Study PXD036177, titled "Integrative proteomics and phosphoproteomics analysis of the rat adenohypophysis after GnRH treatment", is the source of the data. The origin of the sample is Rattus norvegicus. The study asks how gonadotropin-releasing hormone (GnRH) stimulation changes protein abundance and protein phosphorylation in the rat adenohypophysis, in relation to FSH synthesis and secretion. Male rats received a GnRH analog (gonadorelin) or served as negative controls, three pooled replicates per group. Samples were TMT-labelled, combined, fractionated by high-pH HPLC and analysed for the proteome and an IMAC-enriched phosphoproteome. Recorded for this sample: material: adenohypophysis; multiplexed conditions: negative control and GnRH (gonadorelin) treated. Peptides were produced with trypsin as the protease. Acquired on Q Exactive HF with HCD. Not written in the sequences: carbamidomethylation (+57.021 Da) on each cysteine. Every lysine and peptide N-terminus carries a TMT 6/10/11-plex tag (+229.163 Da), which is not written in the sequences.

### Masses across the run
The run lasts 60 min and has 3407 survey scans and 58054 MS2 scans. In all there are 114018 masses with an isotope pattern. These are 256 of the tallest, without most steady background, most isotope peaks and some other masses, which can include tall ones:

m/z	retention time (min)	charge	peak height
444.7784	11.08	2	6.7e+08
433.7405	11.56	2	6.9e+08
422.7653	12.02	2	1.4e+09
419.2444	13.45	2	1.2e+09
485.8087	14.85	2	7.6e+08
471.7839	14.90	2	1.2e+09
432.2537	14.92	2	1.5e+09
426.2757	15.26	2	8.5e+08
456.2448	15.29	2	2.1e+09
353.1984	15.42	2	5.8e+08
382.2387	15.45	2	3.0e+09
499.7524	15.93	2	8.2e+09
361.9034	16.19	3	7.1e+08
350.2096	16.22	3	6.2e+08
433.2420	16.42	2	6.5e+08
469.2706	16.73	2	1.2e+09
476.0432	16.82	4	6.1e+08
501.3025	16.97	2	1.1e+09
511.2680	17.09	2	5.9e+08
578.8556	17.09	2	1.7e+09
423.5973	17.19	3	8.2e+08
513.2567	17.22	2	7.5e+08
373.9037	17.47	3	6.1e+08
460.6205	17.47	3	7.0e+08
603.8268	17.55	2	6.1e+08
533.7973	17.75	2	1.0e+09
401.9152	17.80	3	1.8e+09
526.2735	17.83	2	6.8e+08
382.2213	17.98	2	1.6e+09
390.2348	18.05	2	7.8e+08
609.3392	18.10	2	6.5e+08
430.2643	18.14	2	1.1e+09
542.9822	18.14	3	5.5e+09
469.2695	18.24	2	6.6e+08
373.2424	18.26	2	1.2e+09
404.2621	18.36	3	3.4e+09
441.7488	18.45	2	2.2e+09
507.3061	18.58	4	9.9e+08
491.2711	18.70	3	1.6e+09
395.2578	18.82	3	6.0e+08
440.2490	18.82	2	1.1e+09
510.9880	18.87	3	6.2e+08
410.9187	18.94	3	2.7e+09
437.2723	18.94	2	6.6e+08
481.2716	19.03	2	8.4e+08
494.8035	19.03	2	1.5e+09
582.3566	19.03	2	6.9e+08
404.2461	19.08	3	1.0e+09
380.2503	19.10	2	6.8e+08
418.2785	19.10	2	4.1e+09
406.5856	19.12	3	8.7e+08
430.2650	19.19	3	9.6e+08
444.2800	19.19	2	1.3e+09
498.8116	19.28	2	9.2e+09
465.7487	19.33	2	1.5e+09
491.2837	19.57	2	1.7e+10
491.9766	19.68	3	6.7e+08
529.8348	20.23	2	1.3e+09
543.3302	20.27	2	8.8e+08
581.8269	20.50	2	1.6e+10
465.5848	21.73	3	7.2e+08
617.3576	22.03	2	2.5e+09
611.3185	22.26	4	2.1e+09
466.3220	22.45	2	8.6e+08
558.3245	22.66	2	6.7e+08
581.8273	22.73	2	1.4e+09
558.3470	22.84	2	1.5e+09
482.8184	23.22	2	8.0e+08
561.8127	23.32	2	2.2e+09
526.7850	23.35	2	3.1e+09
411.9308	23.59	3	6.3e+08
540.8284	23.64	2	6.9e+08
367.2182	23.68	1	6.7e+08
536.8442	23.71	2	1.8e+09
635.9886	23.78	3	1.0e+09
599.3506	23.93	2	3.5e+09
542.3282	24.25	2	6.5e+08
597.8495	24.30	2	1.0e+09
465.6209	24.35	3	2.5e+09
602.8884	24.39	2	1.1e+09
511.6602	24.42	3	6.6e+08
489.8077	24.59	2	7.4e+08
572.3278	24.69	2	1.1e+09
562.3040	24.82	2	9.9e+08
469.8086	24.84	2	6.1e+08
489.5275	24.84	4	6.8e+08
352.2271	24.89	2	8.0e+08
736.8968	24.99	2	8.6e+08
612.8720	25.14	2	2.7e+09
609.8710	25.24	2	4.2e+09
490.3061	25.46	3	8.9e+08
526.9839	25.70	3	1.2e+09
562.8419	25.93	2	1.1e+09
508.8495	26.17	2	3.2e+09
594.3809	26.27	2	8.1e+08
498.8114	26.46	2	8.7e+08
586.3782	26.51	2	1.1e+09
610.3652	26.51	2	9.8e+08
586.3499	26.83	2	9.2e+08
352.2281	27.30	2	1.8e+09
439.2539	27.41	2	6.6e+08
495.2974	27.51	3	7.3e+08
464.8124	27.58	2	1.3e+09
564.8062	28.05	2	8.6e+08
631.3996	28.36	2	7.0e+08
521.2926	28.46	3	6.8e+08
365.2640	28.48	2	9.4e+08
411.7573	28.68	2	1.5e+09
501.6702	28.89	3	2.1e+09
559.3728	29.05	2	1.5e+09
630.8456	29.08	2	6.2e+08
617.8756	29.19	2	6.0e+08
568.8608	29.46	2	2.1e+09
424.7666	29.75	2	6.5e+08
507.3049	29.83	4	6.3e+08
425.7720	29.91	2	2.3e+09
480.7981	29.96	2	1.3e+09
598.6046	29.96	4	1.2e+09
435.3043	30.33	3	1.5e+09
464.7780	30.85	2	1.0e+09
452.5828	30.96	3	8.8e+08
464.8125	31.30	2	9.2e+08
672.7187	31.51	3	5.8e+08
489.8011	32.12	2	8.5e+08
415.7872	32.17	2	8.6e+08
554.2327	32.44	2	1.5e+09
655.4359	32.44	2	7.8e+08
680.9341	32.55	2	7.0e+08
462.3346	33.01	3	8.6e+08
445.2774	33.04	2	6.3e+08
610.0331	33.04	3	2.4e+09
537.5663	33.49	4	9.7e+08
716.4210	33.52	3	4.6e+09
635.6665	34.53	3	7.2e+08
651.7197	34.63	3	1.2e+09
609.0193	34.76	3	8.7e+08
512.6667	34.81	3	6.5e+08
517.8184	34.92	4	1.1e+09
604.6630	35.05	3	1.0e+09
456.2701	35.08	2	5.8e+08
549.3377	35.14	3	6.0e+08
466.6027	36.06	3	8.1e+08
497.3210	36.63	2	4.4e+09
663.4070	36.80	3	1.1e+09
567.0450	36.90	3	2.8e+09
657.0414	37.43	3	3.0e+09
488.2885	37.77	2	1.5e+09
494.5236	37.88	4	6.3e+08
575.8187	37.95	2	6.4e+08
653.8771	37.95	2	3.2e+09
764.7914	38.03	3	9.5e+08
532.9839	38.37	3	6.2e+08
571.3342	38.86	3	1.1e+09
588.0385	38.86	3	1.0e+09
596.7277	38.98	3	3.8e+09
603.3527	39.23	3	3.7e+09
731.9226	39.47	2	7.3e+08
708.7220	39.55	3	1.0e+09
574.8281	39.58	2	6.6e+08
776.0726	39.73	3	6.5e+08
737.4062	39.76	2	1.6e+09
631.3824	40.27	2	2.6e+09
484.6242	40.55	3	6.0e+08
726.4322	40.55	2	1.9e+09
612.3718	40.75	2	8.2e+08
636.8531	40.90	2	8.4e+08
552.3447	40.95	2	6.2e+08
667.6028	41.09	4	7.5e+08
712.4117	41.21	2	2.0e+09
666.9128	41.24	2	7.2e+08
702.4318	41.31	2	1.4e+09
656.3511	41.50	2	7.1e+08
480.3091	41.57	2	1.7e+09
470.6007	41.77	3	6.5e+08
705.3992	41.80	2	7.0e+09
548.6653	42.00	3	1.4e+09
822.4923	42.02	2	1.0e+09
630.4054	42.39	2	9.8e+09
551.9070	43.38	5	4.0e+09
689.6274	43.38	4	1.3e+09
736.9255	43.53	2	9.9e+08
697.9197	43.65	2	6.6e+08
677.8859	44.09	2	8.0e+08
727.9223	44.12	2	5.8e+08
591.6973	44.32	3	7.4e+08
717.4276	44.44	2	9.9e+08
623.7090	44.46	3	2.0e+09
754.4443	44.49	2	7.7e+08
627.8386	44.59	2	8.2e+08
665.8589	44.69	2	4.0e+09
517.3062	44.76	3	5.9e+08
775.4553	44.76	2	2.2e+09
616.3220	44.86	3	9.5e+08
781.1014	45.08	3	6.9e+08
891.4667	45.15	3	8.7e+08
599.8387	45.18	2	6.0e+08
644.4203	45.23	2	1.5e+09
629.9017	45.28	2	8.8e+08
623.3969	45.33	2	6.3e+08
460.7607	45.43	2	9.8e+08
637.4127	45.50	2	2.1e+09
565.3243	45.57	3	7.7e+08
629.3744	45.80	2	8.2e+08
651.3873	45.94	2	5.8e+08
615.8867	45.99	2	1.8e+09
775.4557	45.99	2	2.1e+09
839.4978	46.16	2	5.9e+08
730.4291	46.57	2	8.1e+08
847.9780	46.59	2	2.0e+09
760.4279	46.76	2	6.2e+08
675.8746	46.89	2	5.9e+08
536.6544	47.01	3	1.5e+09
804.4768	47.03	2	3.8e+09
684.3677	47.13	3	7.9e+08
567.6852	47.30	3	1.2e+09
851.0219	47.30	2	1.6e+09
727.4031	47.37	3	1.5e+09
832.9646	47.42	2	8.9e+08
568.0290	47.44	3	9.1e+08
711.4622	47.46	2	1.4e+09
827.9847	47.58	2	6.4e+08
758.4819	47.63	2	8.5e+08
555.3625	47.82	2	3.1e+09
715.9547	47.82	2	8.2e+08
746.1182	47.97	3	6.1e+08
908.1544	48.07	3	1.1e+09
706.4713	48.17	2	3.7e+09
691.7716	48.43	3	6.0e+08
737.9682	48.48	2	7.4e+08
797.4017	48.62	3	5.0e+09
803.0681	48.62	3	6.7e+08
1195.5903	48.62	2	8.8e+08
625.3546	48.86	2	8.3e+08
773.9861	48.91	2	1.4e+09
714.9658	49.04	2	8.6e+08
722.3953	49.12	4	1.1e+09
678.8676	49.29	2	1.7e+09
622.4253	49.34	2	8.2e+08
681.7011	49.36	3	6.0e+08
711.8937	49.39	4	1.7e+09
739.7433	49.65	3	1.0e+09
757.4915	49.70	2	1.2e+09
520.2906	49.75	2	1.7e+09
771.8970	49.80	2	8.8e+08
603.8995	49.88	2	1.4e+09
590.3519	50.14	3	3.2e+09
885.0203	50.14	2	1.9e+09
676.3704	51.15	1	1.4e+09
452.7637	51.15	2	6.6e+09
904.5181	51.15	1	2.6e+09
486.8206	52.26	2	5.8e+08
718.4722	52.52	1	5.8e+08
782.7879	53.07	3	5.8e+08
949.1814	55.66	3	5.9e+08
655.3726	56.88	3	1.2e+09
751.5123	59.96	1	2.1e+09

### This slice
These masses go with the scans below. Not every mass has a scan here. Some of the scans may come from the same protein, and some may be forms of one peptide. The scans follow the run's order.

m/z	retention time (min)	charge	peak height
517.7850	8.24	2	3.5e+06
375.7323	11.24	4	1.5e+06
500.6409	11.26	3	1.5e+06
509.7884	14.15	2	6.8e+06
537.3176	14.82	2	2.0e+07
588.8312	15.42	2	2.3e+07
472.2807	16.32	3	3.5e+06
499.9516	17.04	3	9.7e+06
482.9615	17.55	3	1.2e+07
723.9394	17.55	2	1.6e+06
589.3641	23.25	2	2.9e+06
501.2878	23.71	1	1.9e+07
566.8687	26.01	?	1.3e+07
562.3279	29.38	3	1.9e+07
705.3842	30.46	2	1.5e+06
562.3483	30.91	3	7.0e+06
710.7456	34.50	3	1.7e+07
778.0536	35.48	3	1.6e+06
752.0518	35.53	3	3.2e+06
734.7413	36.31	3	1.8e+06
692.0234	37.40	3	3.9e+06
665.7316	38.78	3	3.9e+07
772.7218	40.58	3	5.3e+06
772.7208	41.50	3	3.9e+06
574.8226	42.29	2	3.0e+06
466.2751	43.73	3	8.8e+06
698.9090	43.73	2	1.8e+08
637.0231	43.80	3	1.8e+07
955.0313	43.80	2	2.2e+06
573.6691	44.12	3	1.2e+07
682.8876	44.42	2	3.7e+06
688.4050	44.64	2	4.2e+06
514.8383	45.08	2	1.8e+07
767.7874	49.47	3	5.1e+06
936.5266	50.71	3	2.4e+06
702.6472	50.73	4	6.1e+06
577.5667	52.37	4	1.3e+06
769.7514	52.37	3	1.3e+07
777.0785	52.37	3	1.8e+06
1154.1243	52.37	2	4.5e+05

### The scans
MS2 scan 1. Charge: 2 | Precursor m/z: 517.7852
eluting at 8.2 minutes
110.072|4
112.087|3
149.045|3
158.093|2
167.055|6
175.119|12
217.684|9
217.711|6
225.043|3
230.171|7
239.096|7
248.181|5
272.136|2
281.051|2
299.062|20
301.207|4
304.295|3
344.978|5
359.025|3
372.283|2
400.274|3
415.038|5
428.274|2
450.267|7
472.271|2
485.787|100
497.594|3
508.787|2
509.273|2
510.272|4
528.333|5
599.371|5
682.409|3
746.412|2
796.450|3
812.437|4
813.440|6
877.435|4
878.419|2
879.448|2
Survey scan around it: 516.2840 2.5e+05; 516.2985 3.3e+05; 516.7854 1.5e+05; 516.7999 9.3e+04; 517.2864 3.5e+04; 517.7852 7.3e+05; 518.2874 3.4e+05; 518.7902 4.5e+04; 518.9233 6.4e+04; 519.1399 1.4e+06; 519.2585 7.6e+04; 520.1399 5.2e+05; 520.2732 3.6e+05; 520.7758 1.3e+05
Call: AVQAM[Oxidation]NR - firm, 99%
What each peak is: 112.087 = Imm-R-NH3 | 158.093 = y1-NH3 | 175.119 = y1 | 230.171 = intact tag | 272.136 = y2-NH3 | 301.207 = b1 | 372.283 = a2 | 400.274 = b2 | 485.787 = p-CH4SO^2 | 509.273 = p-NH3^2 | 528.333 = b3 | 599.371 = b4 | 682.409 = b5-CH4SO | 746.412 = b5 | 796.450 = b6-CH4SO

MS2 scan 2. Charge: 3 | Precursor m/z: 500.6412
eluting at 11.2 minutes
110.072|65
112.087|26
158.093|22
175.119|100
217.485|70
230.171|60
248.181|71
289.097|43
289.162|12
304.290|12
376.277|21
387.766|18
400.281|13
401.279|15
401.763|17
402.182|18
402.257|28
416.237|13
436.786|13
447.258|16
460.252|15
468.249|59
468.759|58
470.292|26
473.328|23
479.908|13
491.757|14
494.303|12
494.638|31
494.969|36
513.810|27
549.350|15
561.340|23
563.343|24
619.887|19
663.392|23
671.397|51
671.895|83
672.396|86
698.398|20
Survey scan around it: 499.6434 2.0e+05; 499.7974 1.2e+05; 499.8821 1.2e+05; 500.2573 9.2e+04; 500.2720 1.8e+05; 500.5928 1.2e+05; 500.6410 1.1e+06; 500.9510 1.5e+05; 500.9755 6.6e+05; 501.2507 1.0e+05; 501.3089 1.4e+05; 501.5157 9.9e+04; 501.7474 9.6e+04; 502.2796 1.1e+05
Call: KSQHSVLSR - firm, 99%
What each peak is: 110.072 = Imm-H | 112.087 = Imm-R-NH3 | 158.093 = y1-NH3 | 175.119 = y1 | 230.171 = intact tag | 401.763 = b3^2 | 470.292 = b4^2 | 494.638 = p-H2O^3 | 494.969 = p-NH3^3 | 513.810 = b5^2 | 561.340 = y5 | 563.343 = b6^2 | 619.887 = b7^2 | 663.392 = b8^2 | 698.398 = y6

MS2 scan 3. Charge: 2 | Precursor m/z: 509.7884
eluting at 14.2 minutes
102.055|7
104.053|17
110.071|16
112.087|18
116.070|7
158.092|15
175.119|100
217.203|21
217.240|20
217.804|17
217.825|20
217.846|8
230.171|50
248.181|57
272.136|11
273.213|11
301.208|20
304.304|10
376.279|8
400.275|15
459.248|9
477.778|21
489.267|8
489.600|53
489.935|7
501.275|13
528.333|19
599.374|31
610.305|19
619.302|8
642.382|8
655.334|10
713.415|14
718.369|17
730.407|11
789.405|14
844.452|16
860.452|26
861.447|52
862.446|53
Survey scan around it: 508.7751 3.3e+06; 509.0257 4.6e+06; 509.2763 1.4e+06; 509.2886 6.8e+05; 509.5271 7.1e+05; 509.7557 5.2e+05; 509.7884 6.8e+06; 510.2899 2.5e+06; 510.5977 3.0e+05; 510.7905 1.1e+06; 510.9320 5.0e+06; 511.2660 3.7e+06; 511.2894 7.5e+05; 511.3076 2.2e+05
Relative to scan 1, the neutral mass is about 15.99 Da lighter. Recurring here: scan 1's b1, b2, b3, b4 and y1. Shifted by that mass: that scan's b5 to 730.407.
Call: AVQAMNR - firm, 99%
What each peak is: 104.053 = Imm-M | 112.087 = Imm-R-NH3 | 158.092 = y1-NH3 | 175.119 = y1 | 230.171 = intact tag | 272.136 = y2-NH3 | 273.213 = a1 | 301.208 = b1 | 400.275 = b2 | 501.275 = p-NH3^2 | 528.333 = b3 | 599.374 = b4 | 619.302 = y5 | 718.369 = y6 | 730.407 = b5 | 844.452 = b6

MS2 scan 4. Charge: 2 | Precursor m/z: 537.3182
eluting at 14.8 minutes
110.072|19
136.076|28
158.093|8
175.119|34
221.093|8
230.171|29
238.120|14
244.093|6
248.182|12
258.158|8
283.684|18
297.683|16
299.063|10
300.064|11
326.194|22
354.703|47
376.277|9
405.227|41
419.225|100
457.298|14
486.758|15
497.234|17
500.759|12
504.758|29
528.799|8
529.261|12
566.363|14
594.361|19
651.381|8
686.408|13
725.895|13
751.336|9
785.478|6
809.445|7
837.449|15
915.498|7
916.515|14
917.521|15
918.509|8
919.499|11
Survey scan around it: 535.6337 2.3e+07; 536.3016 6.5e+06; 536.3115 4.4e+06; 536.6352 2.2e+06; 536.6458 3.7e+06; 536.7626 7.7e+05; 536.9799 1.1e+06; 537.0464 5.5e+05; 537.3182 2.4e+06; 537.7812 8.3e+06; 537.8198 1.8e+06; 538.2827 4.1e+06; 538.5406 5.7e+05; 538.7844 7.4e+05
Call: TLQNVNR - good, 90%
What each peak is: 158.093 = y1-NH3 | 175.119 = y1 | 230.171 = intact tag | 528.799 = p-NH3^2 | 686.408 = b4 | 785.478 = b5

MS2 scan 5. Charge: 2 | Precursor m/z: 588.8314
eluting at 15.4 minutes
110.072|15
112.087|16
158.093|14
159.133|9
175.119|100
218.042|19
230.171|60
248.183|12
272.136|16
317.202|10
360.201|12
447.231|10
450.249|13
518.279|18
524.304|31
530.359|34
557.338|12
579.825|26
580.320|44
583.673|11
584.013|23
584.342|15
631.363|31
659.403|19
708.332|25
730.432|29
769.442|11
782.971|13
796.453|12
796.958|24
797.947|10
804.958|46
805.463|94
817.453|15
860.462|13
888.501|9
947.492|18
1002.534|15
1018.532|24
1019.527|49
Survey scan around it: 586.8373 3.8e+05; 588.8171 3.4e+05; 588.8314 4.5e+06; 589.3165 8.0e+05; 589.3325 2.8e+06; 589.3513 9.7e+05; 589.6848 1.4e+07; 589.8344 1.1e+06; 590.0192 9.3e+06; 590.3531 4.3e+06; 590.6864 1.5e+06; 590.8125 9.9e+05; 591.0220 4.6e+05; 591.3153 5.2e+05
Call: SSNLVSANR - firm, 99%
What each peak is: 112.087 = Imm-R-NH3 | 158.093 = y1-NH3 | 175.119 = y1 | 230.171 = intact tag | 272.136 = y2-NH3 | 317.202 = b1 | 360.201 = y3 | 447.231 = y4 | 518.279 = b3 | 579.825 = p-H2O^2 | 580.320 = p-NH3^2 | 631.363 = b4 | 730.432 = b5 | 860.462 = y8 | 888.501 = b7

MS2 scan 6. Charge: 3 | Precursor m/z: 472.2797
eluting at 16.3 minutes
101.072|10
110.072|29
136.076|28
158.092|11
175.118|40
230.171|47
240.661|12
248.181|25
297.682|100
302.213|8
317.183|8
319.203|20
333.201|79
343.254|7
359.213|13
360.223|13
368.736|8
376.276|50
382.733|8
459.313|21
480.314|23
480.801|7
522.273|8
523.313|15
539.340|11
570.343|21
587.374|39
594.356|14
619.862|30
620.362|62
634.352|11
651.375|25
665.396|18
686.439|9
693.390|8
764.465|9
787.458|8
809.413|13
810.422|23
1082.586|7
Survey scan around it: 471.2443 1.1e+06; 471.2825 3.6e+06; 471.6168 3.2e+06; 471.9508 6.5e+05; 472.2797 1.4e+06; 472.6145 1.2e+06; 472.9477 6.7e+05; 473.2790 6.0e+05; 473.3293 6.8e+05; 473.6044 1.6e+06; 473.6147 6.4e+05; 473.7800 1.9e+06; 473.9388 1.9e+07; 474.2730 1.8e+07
Call: LHNAVQM[Oxidation]K - firm, 99%
What each peak is: 101.072 = Imm-Q | 110.072 = Imm-H | 230.171 = intact tag | 240.661 = b2^2 | 297.682 = b3^2 | 333.201 = b4^2 | 343.254 = b1 | 376.276 = y1 | 382.733 = b5^2 | 459.313 = y2-CH4SO | 480.314 = b2 | 523.313 = y2 | 587.374 = y3-CH4SO | 594.356 = b3 | 651.375 = y3 | 665.396 = b4 | 686.439 = y4-CH4SO | 764.465 = b5

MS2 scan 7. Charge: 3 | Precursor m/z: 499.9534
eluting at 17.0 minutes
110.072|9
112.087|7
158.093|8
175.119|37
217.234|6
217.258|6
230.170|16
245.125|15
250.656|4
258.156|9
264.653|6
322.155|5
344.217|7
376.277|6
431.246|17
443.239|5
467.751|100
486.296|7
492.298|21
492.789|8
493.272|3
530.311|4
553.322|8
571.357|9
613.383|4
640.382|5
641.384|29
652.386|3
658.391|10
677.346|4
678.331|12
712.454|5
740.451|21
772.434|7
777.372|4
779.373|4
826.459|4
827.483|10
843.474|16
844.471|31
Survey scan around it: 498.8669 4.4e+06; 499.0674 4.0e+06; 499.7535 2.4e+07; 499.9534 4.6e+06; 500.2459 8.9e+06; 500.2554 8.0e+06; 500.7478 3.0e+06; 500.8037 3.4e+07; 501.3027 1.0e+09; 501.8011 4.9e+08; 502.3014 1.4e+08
Call: NSVTSQVHQLR - good, 90%
What each peak is: 110.072 = Imm-H | 112.087 = Imm-R-NH3 | 158.093 = y1-NH3 | 175.119 = y1 | 230.170 = intact tag | 344.217 = b1 | 431.246 = b2 | 530.311 = b3 | 553.322 = y4 | 652.386 = y5

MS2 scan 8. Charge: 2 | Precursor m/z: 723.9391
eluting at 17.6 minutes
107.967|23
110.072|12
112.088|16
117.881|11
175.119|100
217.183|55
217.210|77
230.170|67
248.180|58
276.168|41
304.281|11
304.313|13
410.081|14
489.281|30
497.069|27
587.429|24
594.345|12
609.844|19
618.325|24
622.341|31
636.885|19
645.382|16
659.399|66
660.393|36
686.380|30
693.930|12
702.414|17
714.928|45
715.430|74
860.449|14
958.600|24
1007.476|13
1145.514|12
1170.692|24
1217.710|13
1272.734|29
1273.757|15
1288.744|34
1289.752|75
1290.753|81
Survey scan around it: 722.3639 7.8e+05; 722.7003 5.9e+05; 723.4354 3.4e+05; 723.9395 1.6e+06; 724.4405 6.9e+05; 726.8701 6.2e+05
Call: KLEEATAAR - good, 95%
What each peak is: 112.088 = Imm-R-NH3 | 175.119 = y1 | 230.170 = intact tag | 489.281 = y5 | 587.429 = b1 | 618.325 = y6 | 636.885 = b8^2 | 714.928 = p-H2O^2 | 715.430 = p-NH3^2 | 860.449 = y8 | 958.600 = b4

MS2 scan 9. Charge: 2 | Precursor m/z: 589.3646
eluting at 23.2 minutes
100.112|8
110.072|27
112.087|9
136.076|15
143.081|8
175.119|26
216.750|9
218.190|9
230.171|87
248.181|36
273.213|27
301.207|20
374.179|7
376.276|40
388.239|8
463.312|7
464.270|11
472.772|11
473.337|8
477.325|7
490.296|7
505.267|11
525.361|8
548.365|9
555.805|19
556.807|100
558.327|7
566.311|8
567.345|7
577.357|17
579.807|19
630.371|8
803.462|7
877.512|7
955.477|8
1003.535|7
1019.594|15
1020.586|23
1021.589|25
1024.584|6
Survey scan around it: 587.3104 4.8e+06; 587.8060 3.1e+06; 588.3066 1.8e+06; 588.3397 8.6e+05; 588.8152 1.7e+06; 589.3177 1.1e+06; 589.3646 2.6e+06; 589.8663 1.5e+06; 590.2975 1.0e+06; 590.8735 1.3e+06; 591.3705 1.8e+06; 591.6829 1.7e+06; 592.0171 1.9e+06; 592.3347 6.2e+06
Call: ASLEATK - firm, 99%
What each peak is: 230.171 = intact tag | 273.213 = a1 | 301.207 = b1 | 376.276 = y1 | 388.239 = b2 | 473.337 = a3 | 477.325 = y2 | 548.365 = y3 | 630.371 = b4 | 877.512 = y6

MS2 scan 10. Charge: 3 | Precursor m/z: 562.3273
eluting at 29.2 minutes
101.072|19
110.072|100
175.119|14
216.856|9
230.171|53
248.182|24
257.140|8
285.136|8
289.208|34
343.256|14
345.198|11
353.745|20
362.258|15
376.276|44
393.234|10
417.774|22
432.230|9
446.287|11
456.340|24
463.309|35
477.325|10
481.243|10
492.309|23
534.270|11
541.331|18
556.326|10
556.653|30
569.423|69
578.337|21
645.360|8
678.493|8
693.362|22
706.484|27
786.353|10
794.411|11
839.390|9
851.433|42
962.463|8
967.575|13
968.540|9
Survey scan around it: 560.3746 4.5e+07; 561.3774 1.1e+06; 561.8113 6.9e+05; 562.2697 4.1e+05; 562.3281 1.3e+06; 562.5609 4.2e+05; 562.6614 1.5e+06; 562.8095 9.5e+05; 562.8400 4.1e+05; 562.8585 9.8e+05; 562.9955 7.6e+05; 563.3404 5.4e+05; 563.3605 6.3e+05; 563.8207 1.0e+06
Call: LLLHQGTDDSK - firm, 99%
What each peak is: 101.072 = Imm-Q | 110.072 = Imm-H | 230.171 = intact tag | 343.256 = b1 | 353.745 = b4^2 | 376.276 = y1 | 417.774 = b5^2 | 446.287 = b6^2 | 456.340 = b2 | 463.309 = y2 | 481.243 = y7-H2O^2 | 556.326 = p-H2O^3 | 556.653 = p-NH3^3 | 569.423 = b3 | 578.337 = y3 | 693.362 = y4 | 706.484 = b4 | 794.411 = y5 | 851.433 = y6 | 962.463 = y7-NH3

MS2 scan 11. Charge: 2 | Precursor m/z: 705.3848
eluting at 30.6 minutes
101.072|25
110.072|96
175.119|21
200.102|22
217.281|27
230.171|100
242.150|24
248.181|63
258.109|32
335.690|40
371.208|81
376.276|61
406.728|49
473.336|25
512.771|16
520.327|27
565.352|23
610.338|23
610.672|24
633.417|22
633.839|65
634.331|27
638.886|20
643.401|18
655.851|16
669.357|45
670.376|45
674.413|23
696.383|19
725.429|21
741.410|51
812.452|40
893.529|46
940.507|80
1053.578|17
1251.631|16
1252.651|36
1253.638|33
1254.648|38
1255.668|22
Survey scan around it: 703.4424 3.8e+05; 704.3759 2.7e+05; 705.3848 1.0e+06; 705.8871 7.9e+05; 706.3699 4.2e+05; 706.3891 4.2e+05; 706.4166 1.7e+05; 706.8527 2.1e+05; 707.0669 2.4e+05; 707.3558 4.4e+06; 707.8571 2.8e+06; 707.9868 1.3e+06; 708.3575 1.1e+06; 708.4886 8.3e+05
Call: SGCGWASVK - good, 90%
What each peak is: 230.171 = intact tag | 376.276 = y1 | 633.417 = y4 | 696.383 = p-H2O^2

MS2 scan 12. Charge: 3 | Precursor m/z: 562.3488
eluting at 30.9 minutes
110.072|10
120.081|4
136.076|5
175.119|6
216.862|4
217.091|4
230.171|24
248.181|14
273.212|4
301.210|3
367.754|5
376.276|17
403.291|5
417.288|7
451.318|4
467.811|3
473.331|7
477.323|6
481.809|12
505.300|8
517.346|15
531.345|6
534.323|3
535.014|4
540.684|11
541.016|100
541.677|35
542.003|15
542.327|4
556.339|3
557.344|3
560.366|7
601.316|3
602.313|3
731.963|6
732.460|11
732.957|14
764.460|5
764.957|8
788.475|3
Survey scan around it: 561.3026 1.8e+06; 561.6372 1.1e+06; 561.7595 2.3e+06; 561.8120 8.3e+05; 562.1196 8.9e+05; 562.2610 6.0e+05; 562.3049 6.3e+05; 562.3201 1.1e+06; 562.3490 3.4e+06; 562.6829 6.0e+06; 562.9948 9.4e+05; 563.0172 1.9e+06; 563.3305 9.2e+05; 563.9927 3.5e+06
Call: KFVEVM[Oxidation]TK - good, 90%
What each peak is: 120.081 = Imm-F | 230.171 = intact tag | 367.754 = b2^2 | 376.276 = y1 | 417.288 = b3^2 | 477.323 = y2 | 481.809 = b4^2 | 531.345 = b5^2 | 541.016 = p-CH4SO^3 | 556.339 = p-H2O^3 | 560.366 = y3-CH4SO | 788.475 = y5-CH4SO

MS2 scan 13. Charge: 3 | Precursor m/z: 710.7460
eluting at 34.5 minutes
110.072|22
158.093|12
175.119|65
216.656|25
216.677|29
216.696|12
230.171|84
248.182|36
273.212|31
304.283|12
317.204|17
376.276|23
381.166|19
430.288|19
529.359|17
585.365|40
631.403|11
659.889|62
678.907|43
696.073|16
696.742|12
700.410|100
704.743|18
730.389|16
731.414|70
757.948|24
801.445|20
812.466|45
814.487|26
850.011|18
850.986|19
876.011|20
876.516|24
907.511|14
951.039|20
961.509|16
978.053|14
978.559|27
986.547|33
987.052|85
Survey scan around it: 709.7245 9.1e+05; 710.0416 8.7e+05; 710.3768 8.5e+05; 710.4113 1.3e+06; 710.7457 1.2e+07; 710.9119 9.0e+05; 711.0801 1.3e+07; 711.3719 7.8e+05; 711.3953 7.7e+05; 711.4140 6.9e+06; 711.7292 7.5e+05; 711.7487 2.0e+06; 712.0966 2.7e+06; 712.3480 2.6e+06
Call: SLVSDTEKPVLAQER - firm, 99%
What each peak is: 158.093 = y1-NH3 | 175.119 = y1 | 230.171 = intact tag | 317.204 = b1 | 430.288 = b2 | 529.359 = b3 | 585.365 = y8^2 | 659.889 = b8^2 | 700.410 = y10^2 | 704.743 = p-H2O^3 | 731.414 = b5 | 757.948 = b10^2 | 801.445 = y12^2 | 812.466 = y7 | 814.487 = b11^2 | 850.011 = b12^2 | 850.986 = y13^2 | 907.511 = y14^2 | 961.509 = b7 | 978.559 = b14^2

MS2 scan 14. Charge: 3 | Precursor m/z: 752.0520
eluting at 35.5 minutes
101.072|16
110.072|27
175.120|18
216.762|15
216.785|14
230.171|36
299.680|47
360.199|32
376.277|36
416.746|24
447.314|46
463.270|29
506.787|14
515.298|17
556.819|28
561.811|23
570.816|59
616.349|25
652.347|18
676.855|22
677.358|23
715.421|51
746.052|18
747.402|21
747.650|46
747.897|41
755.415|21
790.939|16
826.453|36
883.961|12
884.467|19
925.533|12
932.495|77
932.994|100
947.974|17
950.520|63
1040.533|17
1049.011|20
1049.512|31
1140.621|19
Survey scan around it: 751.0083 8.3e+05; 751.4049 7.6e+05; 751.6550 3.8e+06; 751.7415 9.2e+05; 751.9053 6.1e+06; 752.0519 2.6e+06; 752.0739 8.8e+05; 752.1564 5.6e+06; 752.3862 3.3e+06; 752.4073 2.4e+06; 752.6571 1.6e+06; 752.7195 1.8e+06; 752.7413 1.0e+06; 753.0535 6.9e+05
Call: TWLQCYPEDKDANR - tentative, 60%
What each peak is: 101.072 = Imm-Q | 175.120 = y1 | 230.171 = intact tag | 360.199 = y3 | 416.746 = y5^2 | 746.052 = p-H2O^3 | 947.974 = b11^2

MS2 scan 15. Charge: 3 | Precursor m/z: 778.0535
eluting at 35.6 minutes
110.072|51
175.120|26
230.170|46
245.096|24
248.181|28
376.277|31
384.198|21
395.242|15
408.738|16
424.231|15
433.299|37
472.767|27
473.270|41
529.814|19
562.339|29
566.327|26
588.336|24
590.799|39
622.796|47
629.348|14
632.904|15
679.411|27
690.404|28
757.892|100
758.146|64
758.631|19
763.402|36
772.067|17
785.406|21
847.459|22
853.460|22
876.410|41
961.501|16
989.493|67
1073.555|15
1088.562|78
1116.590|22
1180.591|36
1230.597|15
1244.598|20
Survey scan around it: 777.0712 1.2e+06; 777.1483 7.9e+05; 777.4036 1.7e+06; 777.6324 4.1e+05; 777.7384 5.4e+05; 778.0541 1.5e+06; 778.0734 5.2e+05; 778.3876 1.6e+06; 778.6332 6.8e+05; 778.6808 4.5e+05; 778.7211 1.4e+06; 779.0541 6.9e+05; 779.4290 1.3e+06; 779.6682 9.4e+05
Call: VDGQSCLVPM[Oxidation]M[Oxidation]YQEGK - firm, 99%
What each peak is: 230.170 = intact tag | 376.277 = y1 | 433.299 = y2 | 562.339 = y3 | 590.799 = y8-CH4SO^2 | 622.796 = y8^2 | 629.348 = b4 | 690.404 = y4 | 853.460 = y5 | 876.410 = b6 | 961.501 = a7 | 989.493 = b7 | 1088.562 = b8 | 1180.591 = y8-CH4SO | 1244.598 = y8

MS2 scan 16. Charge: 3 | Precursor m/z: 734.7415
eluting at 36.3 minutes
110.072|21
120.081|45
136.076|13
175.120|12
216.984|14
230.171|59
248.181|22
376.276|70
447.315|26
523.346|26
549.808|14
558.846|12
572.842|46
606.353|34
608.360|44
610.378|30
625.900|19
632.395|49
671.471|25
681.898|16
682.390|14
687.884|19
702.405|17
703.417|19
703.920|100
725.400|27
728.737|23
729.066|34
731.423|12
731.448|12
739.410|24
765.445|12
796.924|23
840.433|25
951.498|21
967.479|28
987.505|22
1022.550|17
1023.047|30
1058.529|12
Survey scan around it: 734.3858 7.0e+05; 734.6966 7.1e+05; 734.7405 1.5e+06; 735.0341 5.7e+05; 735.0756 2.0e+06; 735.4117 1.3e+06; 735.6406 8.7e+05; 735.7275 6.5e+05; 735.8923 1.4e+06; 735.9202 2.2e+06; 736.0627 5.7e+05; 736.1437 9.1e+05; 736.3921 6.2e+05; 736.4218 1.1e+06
Call: KLSNNEAFDDSFK - firm, 99%
What each peak is: 120.081 = Imm-F | 230.171 = intact tag | 376.276 = y1 | 523.346 = y2 | 572.842 = b6^2 | 608.360 = b7^2 | 610.378 = y3 | 681.898 = b8^2 | 725.400 = y4 | 728.737 = p-H2O^3 | 729.066 = p-NH3^3 | 739.410 = b9^2 | 796.924 = b10^2 | 840.433 = y5 | 987.505 = y6 | 1058.529 = y7

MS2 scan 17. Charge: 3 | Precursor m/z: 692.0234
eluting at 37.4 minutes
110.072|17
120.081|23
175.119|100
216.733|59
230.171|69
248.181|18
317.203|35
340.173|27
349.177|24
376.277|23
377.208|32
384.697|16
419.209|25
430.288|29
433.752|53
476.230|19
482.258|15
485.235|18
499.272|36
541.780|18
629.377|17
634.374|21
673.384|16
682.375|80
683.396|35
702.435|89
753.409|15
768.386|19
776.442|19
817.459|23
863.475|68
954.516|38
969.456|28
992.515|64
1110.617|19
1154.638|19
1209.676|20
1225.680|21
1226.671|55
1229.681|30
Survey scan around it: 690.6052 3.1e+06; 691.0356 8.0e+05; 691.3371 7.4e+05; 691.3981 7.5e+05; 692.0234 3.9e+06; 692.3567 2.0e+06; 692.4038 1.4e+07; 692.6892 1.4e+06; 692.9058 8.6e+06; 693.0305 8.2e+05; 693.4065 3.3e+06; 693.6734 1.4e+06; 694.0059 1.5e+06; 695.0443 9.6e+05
Call: HDQSASNLESFQNVLR - firm, 99%
What each peak is: 110.072 = Imm-H | 120.081 = Imm-F | 175.119 = y1 | 230.171 = intact tag | 340.173 = b4-H2O^2 | 349.177 = b4^2 | 384.697 = b5^2 | 419.209 = b6-H2O^2 | 476.230 = b7-H2O^2 | 482.258 = b2 | 485.235 = b7^2 | 541.780 = b8^2 | 629.377 = y5 | 768.386 = b5 | 776.442 = y6 | 863.475 = y7 | 969.456 = b7 | 992.515 = y8
Looks chimeric with: SLHDAIMIVR [z=2] - 430.288 = b2 | 682.375 = b4 | 702.435 = y6 | 753.409 = b5 | 817.459 = y7 | 954.516 = y8 | 1110.617 = b8

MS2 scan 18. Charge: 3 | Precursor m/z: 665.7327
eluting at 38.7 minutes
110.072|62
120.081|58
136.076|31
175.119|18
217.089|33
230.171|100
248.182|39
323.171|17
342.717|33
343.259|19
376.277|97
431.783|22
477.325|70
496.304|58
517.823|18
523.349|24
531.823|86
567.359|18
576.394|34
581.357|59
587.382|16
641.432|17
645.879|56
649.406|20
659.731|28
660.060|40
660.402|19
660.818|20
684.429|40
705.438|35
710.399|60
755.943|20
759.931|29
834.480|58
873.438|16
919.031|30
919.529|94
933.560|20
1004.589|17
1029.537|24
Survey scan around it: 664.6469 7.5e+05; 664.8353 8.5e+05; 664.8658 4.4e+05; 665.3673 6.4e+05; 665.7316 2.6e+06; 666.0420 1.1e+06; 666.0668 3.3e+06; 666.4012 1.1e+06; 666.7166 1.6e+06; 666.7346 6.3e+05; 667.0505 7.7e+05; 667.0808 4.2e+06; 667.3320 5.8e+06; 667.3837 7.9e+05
Call: KFQEAVEEVTK - firm, 99%
What each peak is: 120.081 = Imm-F | 230.171 = intact tag | 376.277 = y1 | 431.783 = b3^2 | 477.325 = y2 | 496.304 = b4^2 | 531.823 = b5^2 | 576.394 = y3 | 581.357 = b6^2 | 645.879 = b7^2 | 659.731 = p-H2O^3 | 660.060 = p-NH3^3 | 705.438 = y4 | 710.399 = b8^2 | 759.931 = b9^2 | 834.480 = y5 | 1004.589 = y7

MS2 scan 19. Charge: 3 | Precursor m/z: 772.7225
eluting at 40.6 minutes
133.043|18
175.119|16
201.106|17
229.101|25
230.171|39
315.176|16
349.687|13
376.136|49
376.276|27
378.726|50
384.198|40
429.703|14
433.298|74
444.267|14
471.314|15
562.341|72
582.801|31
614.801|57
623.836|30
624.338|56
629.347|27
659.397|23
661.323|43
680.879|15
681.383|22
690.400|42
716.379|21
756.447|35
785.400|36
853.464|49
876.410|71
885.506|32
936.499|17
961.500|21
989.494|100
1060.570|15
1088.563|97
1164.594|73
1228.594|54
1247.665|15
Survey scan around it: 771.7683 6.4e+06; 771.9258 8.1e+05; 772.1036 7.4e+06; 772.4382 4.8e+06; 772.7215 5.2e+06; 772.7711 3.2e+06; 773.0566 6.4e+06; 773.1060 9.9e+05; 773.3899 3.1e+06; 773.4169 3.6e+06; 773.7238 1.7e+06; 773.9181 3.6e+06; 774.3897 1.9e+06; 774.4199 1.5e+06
Against scan 15, the neutral mass is about 15.99 Da lighter. Recurring here: scan 15's b6, b7, b8, y1, y2, y3, y4 and y5. Moved by the same mass, divided by the ion's charge: that scan's y8 to 1228.594, y8^2 to 614.801.
Call: VDGQSCLVPMM[Oxidation]YQEGK - fair, 65% or VDGQSCLVPM[Oxidation]MYQEGK - speculative, 35%
What each peak is, assuming the first: 133.043 = Imm-C(cam) | 201.106 = int PM-CO | 229.101 = int PM | 230.171 = intact tag | 376.136 = int PMM[Oxidation] | 376.276 = y1 | 433.298 = y2 | 444.267 = b2 | 562.341 = y3 | 582.801 = y8-CH4SO^2 | 614.801 = y8^2 | 629.347 = b4 | 690.400 = y4 | 716.379 = b5 | 853.464 = y5 | 876.410 = b6 | 936.499 = y6-CH4SO | 961.500 = a7 | 989.494 = b7 | 1060.570 = a8 | 1088.563 = b8 | 1164.594 = y8-CH4SO | 1228.594 = y8

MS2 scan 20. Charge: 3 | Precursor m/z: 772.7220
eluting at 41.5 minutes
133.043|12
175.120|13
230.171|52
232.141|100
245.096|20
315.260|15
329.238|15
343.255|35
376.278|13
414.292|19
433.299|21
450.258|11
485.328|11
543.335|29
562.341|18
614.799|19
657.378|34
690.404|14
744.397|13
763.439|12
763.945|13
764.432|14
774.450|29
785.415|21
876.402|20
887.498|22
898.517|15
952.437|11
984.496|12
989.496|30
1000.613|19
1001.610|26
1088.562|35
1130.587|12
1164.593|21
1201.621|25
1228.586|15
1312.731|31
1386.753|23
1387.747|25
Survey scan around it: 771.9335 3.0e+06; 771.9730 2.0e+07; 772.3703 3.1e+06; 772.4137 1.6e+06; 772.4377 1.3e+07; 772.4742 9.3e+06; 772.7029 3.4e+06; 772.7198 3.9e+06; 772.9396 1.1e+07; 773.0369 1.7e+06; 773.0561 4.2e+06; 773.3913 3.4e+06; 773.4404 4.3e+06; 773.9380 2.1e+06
Compared with scan 15, the neutral mass is about 15.99 Da lighter. Shared peaks include that scan's b6, b7, b8, y1, y2, y3 and y4. Shifted by that mass, divided by the ion's charge: that scan's y8 to 1228.586, y8^2 to 614.799.
Call: VDGQSCLVPM[Oxidation]MYQEGK - fair, 80% or VDGQSCLVPMM[Oxidation]YQEGK - speculative, 20%
What each peak is, assuming the first: 133.043 = Imm-C(cam) | 230.171 = intact tag | 329.238 = b1 | 376.278 = y1 | 433.299 = y2 | 562.341 = y3 | 614.799 = y8^2 | 690.404 = y4 | 876.402 = b6 | 984.496 = y6 | 989.496 = b7 | 1088.562 = b8 | 1164.593 = y8-CH4SO | 1228.586 = y8

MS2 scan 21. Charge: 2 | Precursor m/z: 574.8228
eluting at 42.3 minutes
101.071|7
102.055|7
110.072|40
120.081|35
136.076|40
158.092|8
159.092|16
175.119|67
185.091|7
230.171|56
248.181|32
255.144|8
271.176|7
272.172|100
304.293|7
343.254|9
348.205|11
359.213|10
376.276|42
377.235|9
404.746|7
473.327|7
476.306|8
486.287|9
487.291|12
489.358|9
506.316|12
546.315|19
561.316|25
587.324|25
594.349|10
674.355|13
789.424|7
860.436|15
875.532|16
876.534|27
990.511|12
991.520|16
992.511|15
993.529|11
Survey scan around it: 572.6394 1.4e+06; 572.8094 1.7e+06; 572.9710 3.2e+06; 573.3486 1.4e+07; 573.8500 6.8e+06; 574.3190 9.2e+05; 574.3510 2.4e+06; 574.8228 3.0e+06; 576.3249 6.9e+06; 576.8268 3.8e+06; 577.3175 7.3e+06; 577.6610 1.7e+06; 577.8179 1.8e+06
Call: ELDSWLR picked at isotope +1 - good, 95%
What each peak is: 102.055 = Imm-E | 158.092 = y1-NH3 | 159.092 = Imm-W | 175.119 = y1 | 230.171 = intact tag | 271.176 = y2-NH3 | 359.213 = b1 | 561.316 = y4 | 587.324 = b3 | 674.355 = b4 | 789.424 = y6 | 860.436 = b5

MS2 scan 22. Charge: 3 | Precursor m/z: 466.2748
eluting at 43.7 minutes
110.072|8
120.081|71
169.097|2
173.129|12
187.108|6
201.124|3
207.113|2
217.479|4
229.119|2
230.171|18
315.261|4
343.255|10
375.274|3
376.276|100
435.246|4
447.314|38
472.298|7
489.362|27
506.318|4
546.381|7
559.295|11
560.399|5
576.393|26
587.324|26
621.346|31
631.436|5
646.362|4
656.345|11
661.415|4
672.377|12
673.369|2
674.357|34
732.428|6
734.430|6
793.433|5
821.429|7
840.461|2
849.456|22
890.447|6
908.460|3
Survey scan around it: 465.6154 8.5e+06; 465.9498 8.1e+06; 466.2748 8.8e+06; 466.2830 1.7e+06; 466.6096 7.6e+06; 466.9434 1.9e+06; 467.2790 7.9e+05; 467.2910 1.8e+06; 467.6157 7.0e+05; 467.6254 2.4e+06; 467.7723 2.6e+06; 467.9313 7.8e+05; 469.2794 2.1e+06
Call: IEDSFSLK - firm, 99%
What each peak is: 120.081 = Imm-F | 173.129 = int SL-CO | 201.124 = int SL | 230.171 = intact tag | 315.261 = a1 | 343.255 = b1 | 376.276 = y1 | 472.298 = b2 | 489.362 = y2 | 576.393 = y3 | 587.324 = b3 | 646.362 = a4 | 656.345 = b4-H2O | 674.357 = b4 | 793.433 = a5 | 821.429 = b5 | 890.447 = b6-H2O | 908.460 = b6

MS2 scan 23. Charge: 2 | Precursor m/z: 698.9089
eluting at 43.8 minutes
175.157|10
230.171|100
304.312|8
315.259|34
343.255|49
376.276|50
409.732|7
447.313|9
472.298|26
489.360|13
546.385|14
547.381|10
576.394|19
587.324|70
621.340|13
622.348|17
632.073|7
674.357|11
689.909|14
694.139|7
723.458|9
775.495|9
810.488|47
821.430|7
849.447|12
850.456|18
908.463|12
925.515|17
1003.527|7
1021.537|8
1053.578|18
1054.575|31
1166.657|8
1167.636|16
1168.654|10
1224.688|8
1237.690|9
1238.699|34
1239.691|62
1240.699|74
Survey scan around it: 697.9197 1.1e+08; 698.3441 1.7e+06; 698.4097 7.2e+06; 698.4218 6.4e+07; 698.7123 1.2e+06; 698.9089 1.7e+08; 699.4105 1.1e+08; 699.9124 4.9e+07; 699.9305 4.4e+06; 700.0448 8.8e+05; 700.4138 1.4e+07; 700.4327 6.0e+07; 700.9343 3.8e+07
The same neutral mass as scan 22, at another charge and at about the same time. Recurring here: scan 22's b2, b3, b4, b5, b6, y1, y2 and y3.
Call: IEDSFSLK - firm, 99%
What each peak is: 230.171 = intact tag | 315.259 = a1 | 343.255 = b1 | 376.276 = y1 | 472.298 = b2 | 489.360 = y2 | 576.394 = y3 | 587.324 = b3 | 674.357 = b4 | 689.909 = p-H2O^2 | 723.458 = y4 | 810.488 = y5 | 821.430 = b5 | 908.463 = b6 | 925.515 = y6 | 1003.527 = b7-H2O | 1021.537 = b7 | 1054.575 = y7

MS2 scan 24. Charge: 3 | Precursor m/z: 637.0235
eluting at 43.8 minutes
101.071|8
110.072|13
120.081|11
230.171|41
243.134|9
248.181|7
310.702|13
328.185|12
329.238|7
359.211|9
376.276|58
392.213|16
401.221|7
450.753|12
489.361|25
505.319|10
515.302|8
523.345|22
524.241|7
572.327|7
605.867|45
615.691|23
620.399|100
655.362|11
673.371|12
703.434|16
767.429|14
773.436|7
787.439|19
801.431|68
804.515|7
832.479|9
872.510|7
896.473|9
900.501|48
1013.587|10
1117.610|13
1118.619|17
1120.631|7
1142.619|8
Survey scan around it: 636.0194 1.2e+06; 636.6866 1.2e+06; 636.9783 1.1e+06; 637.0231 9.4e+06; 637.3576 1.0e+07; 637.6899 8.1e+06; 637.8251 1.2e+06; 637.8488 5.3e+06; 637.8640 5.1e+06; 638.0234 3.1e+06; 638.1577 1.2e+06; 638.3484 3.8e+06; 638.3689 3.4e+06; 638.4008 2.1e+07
Call: VGEGTQVLEM[Oxidation]PFK - firm, 99%
What each peak is: 101.071 = Imm-Q | 120.081 = Imm-F | 230.171 = intact tag | 243.134 = int LE | 310.702 = y3^2 | 329.238 = b1 | 376.276 = y1 | 515.302 = b3 | 523.345 = y2 | 572.327 = b4 | 615.691 = p-CH4SO^3 | 620.399 = y3 | 655.362 = b5-H2O | 673.371 = b5 | 703.434 = y4-CH4SO | 767.429 = y4 | 773.436 = a6 | 801.431 = b6 | 832.479 = y5-CH4SO | 872.510 = a7 | 896.473 = y5 | 900.501 = b7 | 1013.587 = b8 | 1142.619 = b9

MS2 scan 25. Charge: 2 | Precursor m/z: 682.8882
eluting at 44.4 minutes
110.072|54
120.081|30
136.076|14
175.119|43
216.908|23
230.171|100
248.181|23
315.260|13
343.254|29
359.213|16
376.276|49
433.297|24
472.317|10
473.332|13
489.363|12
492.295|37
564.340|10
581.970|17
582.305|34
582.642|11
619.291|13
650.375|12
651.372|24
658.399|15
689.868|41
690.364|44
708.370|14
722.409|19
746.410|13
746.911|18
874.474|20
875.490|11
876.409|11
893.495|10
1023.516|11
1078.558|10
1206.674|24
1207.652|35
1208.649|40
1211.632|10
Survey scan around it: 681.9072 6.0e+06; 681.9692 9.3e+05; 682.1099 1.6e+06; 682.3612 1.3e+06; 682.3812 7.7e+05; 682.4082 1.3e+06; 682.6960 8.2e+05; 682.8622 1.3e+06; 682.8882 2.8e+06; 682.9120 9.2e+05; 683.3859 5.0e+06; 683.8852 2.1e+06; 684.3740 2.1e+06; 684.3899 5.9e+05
Call: EMEAWLK - good, 90%
What each peak is: 230.171 = intact tag | 359.213 = b1 | 376.276 = y1 | 489.363 = y2 | 619.291 = b3 | 876.409 = b5

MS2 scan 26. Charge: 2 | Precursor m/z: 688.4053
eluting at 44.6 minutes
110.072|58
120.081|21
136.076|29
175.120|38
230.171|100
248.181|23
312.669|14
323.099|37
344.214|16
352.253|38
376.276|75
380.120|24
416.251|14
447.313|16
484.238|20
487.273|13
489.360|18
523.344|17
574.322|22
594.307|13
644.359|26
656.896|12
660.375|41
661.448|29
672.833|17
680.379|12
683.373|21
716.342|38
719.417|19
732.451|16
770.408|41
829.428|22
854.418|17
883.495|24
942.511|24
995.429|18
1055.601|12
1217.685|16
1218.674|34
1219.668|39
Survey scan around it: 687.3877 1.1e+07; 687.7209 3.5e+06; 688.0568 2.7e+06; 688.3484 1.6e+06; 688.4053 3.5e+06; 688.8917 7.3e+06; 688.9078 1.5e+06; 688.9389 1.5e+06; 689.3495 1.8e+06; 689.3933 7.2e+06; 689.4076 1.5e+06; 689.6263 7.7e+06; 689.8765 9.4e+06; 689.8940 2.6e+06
Call: WLDINEK - good, 90%
What each peak is: 230.171 = intact tag | 376.276 = y1 | 416.251 = b1 | 644.359 = b3 | 732.451 = y4

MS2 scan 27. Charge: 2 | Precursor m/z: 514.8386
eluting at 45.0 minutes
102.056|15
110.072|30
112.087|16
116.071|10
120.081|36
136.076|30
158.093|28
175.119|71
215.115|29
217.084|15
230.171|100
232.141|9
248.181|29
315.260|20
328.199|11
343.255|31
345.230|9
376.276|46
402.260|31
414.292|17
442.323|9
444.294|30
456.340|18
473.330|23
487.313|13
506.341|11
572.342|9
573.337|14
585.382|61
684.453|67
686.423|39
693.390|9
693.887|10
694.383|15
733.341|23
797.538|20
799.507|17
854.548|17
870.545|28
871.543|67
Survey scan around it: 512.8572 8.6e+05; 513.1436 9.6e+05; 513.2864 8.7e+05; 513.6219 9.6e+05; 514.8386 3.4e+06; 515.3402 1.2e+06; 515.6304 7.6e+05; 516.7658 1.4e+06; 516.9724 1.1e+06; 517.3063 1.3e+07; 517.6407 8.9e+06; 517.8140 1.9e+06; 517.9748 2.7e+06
Call: LLEVIGR - good, 95% or LLEVLGR - speculative, 5%
What each peak is, assuming the first: 102.056 = Imm-E | 112.087 = Imm-R-NH3 | 158.093 = y1-NH3 | 175.119 = y1 | 215.115 = y2-NH3 | 230.171 = intact tag | 232.141 = y2 | 315.260 = a1 | 328.199 = y3-NH3 | 343.255 = b1 | 444.294 = y4 | 456.340 = b2 | 573.337 = y5 | 585.382 = b3 | 684.453 = b4 | 686.423 = y6 | 797.538 = b5

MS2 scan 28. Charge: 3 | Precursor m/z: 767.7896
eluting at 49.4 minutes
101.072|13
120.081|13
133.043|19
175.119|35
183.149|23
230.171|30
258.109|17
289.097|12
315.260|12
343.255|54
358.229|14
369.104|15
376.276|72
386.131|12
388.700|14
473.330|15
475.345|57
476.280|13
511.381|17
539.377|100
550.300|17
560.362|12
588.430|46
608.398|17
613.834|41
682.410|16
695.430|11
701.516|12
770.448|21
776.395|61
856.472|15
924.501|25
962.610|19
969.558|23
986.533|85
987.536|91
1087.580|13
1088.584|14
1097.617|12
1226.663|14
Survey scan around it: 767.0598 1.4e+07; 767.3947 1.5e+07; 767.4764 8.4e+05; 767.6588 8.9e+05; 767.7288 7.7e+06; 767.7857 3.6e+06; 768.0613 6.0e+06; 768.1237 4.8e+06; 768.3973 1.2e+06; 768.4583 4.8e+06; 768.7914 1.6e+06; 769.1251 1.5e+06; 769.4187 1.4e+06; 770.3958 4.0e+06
Call: QPQVSSLQEISSSLLVK - firm, 99%
What each peak is: 101.072 = Imm-Q | 230.171 = intact tag | 358.229 = b1 | 376.276 = y1 | 475.345 = y2 | 588.430 = y3 | 682.410 = b4 | 701.516 = y4 | 856.472 = b6 | 962.610 = y7 | 969.558 = b7 | 1097.617 = b8 | 1226.663 = b9

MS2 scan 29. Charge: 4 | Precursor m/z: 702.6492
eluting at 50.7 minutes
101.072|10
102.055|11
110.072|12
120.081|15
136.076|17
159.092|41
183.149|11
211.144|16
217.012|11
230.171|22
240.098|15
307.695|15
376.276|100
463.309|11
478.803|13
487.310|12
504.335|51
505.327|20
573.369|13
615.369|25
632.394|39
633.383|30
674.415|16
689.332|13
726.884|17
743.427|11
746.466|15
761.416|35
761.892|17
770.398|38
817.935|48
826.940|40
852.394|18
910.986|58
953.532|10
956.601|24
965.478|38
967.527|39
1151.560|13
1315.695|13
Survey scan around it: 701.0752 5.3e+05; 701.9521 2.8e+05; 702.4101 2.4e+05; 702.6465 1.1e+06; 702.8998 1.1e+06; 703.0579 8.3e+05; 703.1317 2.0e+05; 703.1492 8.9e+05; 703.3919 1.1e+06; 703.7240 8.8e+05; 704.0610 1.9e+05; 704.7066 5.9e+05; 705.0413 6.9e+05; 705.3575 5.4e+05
Call: IQESLTEDVAHSLPALLEQQK - good, 90%
What each peak is: 101.072 = Imm-Q | 102.055 = Imm-E | 110.072 = Imm-H | 183.149 = int LP-CO | 211.144 = int LP | 230.171 = intact tag | 376.276 = y1 | 487.310 = y2-NH3 | 504.335 = y2 | 615.369 = y3-NH3 | 632.394 = y3 | 726.884 = b11^2 | 743.427 = y4-H2O | 770.398 = b12^2 | 817.935 = b13-H2O^2 | 826.940 = b13^2 | 910.986 = b15^2 | 967.527 = b16^2 | 1315.695 = b10

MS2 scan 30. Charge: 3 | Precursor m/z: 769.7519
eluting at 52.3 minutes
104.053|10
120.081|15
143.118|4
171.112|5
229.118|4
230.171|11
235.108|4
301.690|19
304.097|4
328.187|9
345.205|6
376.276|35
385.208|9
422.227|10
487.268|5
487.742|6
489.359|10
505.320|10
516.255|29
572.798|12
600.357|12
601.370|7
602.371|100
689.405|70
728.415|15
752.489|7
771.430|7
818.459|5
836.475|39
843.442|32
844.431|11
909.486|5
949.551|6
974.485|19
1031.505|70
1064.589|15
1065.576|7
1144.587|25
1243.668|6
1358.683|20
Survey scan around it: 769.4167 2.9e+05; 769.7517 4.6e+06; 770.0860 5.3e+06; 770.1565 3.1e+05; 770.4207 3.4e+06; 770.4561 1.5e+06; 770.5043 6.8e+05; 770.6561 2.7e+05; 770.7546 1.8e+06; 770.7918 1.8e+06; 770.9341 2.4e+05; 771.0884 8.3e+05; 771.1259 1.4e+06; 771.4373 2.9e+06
Call: EQLQDMGLVDLFSPEK - firm, 99%
What each peak is: 104.053 = Imm-M | 120.081 = Imm-F | 143.118 = int GL-CO | 171.112 = int GL | 229.118 = int DL | 230.171 = intact tag | 235.108 = int FS | 301.690 = y3^2 | 304.097 = int DMG | 328.187 = int LVD | 345.205 = y4^2 | 376.276 = y1 | 385.208 = int GLVD | 487.268 = b2 | 505.320 = y2 | 600.357 = b3 | 602.371 = y3 | 689.405 = y4 | 728.415 = b4 | 818.459 = y5-H2O | 836.475 = y5 | 843.442 = b5 | 949.551 = y6 | 974.485 = b6 | 1031.505 = b7 | 1064.589 = y7 | 1144.587 = b8 | 1243.668 = b9 | 1358.683 = b10

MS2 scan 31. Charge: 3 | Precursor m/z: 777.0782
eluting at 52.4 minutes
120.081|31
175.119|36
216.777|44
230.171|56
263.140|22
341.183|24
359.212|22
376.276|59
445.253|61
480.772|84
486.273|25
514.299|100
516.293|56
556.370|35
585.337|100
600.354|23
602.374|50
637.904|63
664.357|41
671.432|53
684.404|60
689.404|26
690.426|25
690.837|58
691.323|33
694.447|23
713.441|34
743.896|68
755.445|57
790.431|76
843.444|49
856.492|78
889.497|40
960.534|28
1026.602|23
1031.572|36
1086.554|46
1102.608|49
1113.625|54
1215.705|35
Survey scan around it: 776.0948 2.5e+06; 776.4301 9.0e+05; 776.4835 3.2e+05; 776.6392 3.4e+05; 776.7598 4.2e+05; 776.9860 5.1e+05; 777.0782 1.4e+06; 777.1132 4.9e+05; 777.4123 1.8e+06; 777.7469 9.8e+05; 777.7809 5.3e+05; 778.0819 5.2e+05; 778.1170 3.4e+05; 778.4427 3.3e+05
Call: EQLQDMGLVDLFSPEK with a sodium ion in place of a proton (+21.982 Da) (unlocalised) - tentative, 40%
What each peak is: 120.081 = Imm-F | 230.171 = intact tag | 359.212 = b1 | 376.276 = y1 | 585.337 = y3-NH3 | 600.354 = b3 | 602.374 = y3 | 689.404 = y4 | 743.896 = y11^2 | 843.444 = b5 | 1086.554 = y7

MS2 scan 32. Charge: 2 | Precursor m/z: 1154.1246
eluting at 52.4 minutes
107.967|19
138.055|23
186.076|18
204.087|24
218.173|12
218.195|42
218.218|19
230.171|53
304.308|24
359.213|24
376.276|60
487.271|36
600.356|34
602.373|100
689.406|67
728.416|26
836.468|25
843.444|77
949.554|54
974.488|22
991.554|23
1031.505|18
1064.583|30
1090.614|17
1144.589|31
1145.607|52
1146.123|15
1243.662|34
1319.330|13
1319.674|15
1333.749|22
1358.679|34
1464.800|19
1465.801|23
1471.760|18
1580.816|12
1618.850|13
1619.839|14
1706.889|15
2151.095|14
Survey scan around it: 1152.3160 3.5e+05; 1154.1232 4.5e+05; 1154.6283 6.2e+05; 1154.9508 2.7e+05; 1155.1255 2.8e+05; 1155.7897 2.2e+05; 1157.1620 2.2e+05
The same neutral mass as scan 30, in a different charge state and at about the same time. The peaks in common include scan 30's b9, b10, y1, y3, y4, y5, y6 and y7.
Call: EQLQDMGLVDLFSPEK - firm, 99%
What each peak is: 230.171 = intact tag | 359.213 = b1 | 376.276 = y1 | 487.271 = b2 | 600.356 = b3 | 602.373 = y3 | 689.406 = y4 | 728.416 = b4 | 836.468 = y5 | 843.444 = b5 | 949.554 = y6 | 974.488 = b6 | 1031.505 = b7 | 1064.583 = y7 | 1144.589 = b8 | 1145.607 = p-NH3^2 | 1243.662 = b9 | 1333.749 = y10 | 1358.679 = b10 | 1464.800 = y11 | 1465.801 = y11 M+1 | 1471.760 = b11 | 1618.850 = b12

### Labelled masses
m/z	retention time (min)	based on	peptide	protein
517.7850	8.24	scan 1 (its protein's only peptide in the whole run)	AVQAM[Oxidation]NR	Guk1 (rests on one peptide)
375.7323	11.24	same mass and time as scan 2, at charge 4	KSQHSVLSR	Stx3
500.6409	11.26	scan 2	KSQHSVLSR	Stx3
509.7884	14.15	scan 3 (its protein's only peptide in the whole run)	AVQAMNR	Guk1 (rests on one peptide)
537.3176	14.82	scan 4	TLQNVNR	Syne2
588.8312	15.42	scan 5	SSNLVSANR	Antithrombin-III (A6ID68)
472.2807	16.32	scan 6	LHNAVQM[Oxidation]K	Maco1
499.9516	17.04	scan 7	NSVTSQVHQLR	Syne2
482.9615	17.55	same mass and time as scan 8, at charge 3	KLEEATAAR	Maco1
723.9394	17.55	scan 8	KLEEATAAR	Maco1
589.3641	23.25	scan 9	ASLEATK	Syne2
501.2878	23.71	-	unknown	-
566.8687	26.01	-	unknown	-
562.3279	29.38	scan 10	LLLHQGTDDSK	Syne2
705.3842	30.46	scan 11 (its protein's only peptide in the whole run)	SGCGWASVK	Mpnd (rests on one peptide)
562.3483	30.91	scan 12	KFVEVM[Oxidation]TK	Stx3
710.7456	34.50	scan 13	SLVSDTEKPVLAQER	Syne2
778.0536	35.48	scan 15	VDGQSCLVPM[Oxidation]M[Oxidation]YQEGK	Antithrombin-III (A6ID68)
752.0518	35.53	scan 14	TWLQCYPEDKDANR (uncertain)	Syne2, if the peptide is right
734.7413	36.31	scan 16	KLSNNEAFDDSFK	Syne2
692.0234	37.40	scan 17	HDQSASNLESFQNVLR	Syne2
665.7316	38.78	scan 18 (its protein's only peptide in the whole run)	KFQEAVEEVTK	Man1b1 (rests on one peptide)
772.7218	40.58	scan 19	VDGQSCLVPMM[Oxidation]YQEGK (site uncertain)	Antithrombin-III (A6ID68)
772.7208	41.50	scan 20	VDGQSCLVPM[Oxidation]MYQEGK (site uncertain)	Antithrombin-III (A6ID68)
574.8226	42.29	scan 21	ELDSWLR picked at isotope +1	Syne2
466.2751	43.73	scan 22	IEDSFSLK	Antithrombin-III (A6ID68)
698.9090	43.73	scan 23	IEDSFSLK	Antithrombin-III (A6ID68)
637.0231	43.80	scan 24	VGEGTQVLEM[Oxidation]PFK	Antithrombin-III (A6ID68)
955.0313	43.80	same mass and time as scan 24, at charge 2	VGEGTQVLEM[Oxidation]PFK	Antithrombin-III (A6ID68)
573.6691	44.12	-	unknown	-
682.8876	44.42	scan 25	EMEAWLK	Syne2
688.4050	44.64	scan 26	WLDINEK	Syne2
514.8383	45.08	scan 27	LLEVIGR	Syne2
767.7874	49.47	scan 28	QPQVSSLQEISSSLLVK	Syne2
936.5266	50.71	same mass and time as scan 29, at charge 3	IQESLTEDVAHSLPALLEQQK	Syne2
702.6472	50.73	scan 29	IQESLTEDVAHSLPALLEQQK	Syne2
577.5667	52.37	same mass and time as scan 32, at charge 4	EQLQDMGLVDLFSPEK	Antithrombin-III (A6ID68)
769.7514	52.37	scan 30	EQLQDMGLVDLFSPEK	Antithrombin-III (A6ID68)
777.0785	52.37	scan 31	EQLQDMGLVDLFSPEK with a sodium ion in place of a proton (+21.982 Da) (unlocalised) (only a guess)	Antithrombin-III (A6ID68), if the peptide is right
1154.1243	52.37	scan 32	EQLQDMGLVDLFSPEK	Antithrombin-III (A6ID68)

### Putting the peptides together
- Scans 2 and 12: 2 peptides of Syntaxin-3 (Stx3, Q08849). These scans cover residues 117-133 of its 289 residues.
- Scans 4, 7, 9, 10, 13, 16, 17, 21, 25, 26, 27, 28 and 29: 13 peptides of Nesprin-2 (Syne2, A0A8I5ZNW6). These scans cover residues 396-402, 602-608, 794-809, 1190-1204, 1632-1638, 1917-1923, 3108-3120, 5257-5267, 5335-5341, 5565-5571, 5610-5630, 6517-6527 and 6737-6753 of its 6900 residues. Scan 14 may belong here too.
- Scans 5, 15, 19, 20, 22, 23, 24, 30 and 32: 5 peptides of Antithrombin-III (rCG_45963, A6ID68). These scans cover residues 138-146, 243-258, 264-276 and 326-349 of its 433 residues. Scan 31 may belong here too.
- Scans 6 and 8: 2 peptides of Macoilin (Maco1, Q4V7D3). These scans cover residues 439-446 and 482-490 of its 664 residues.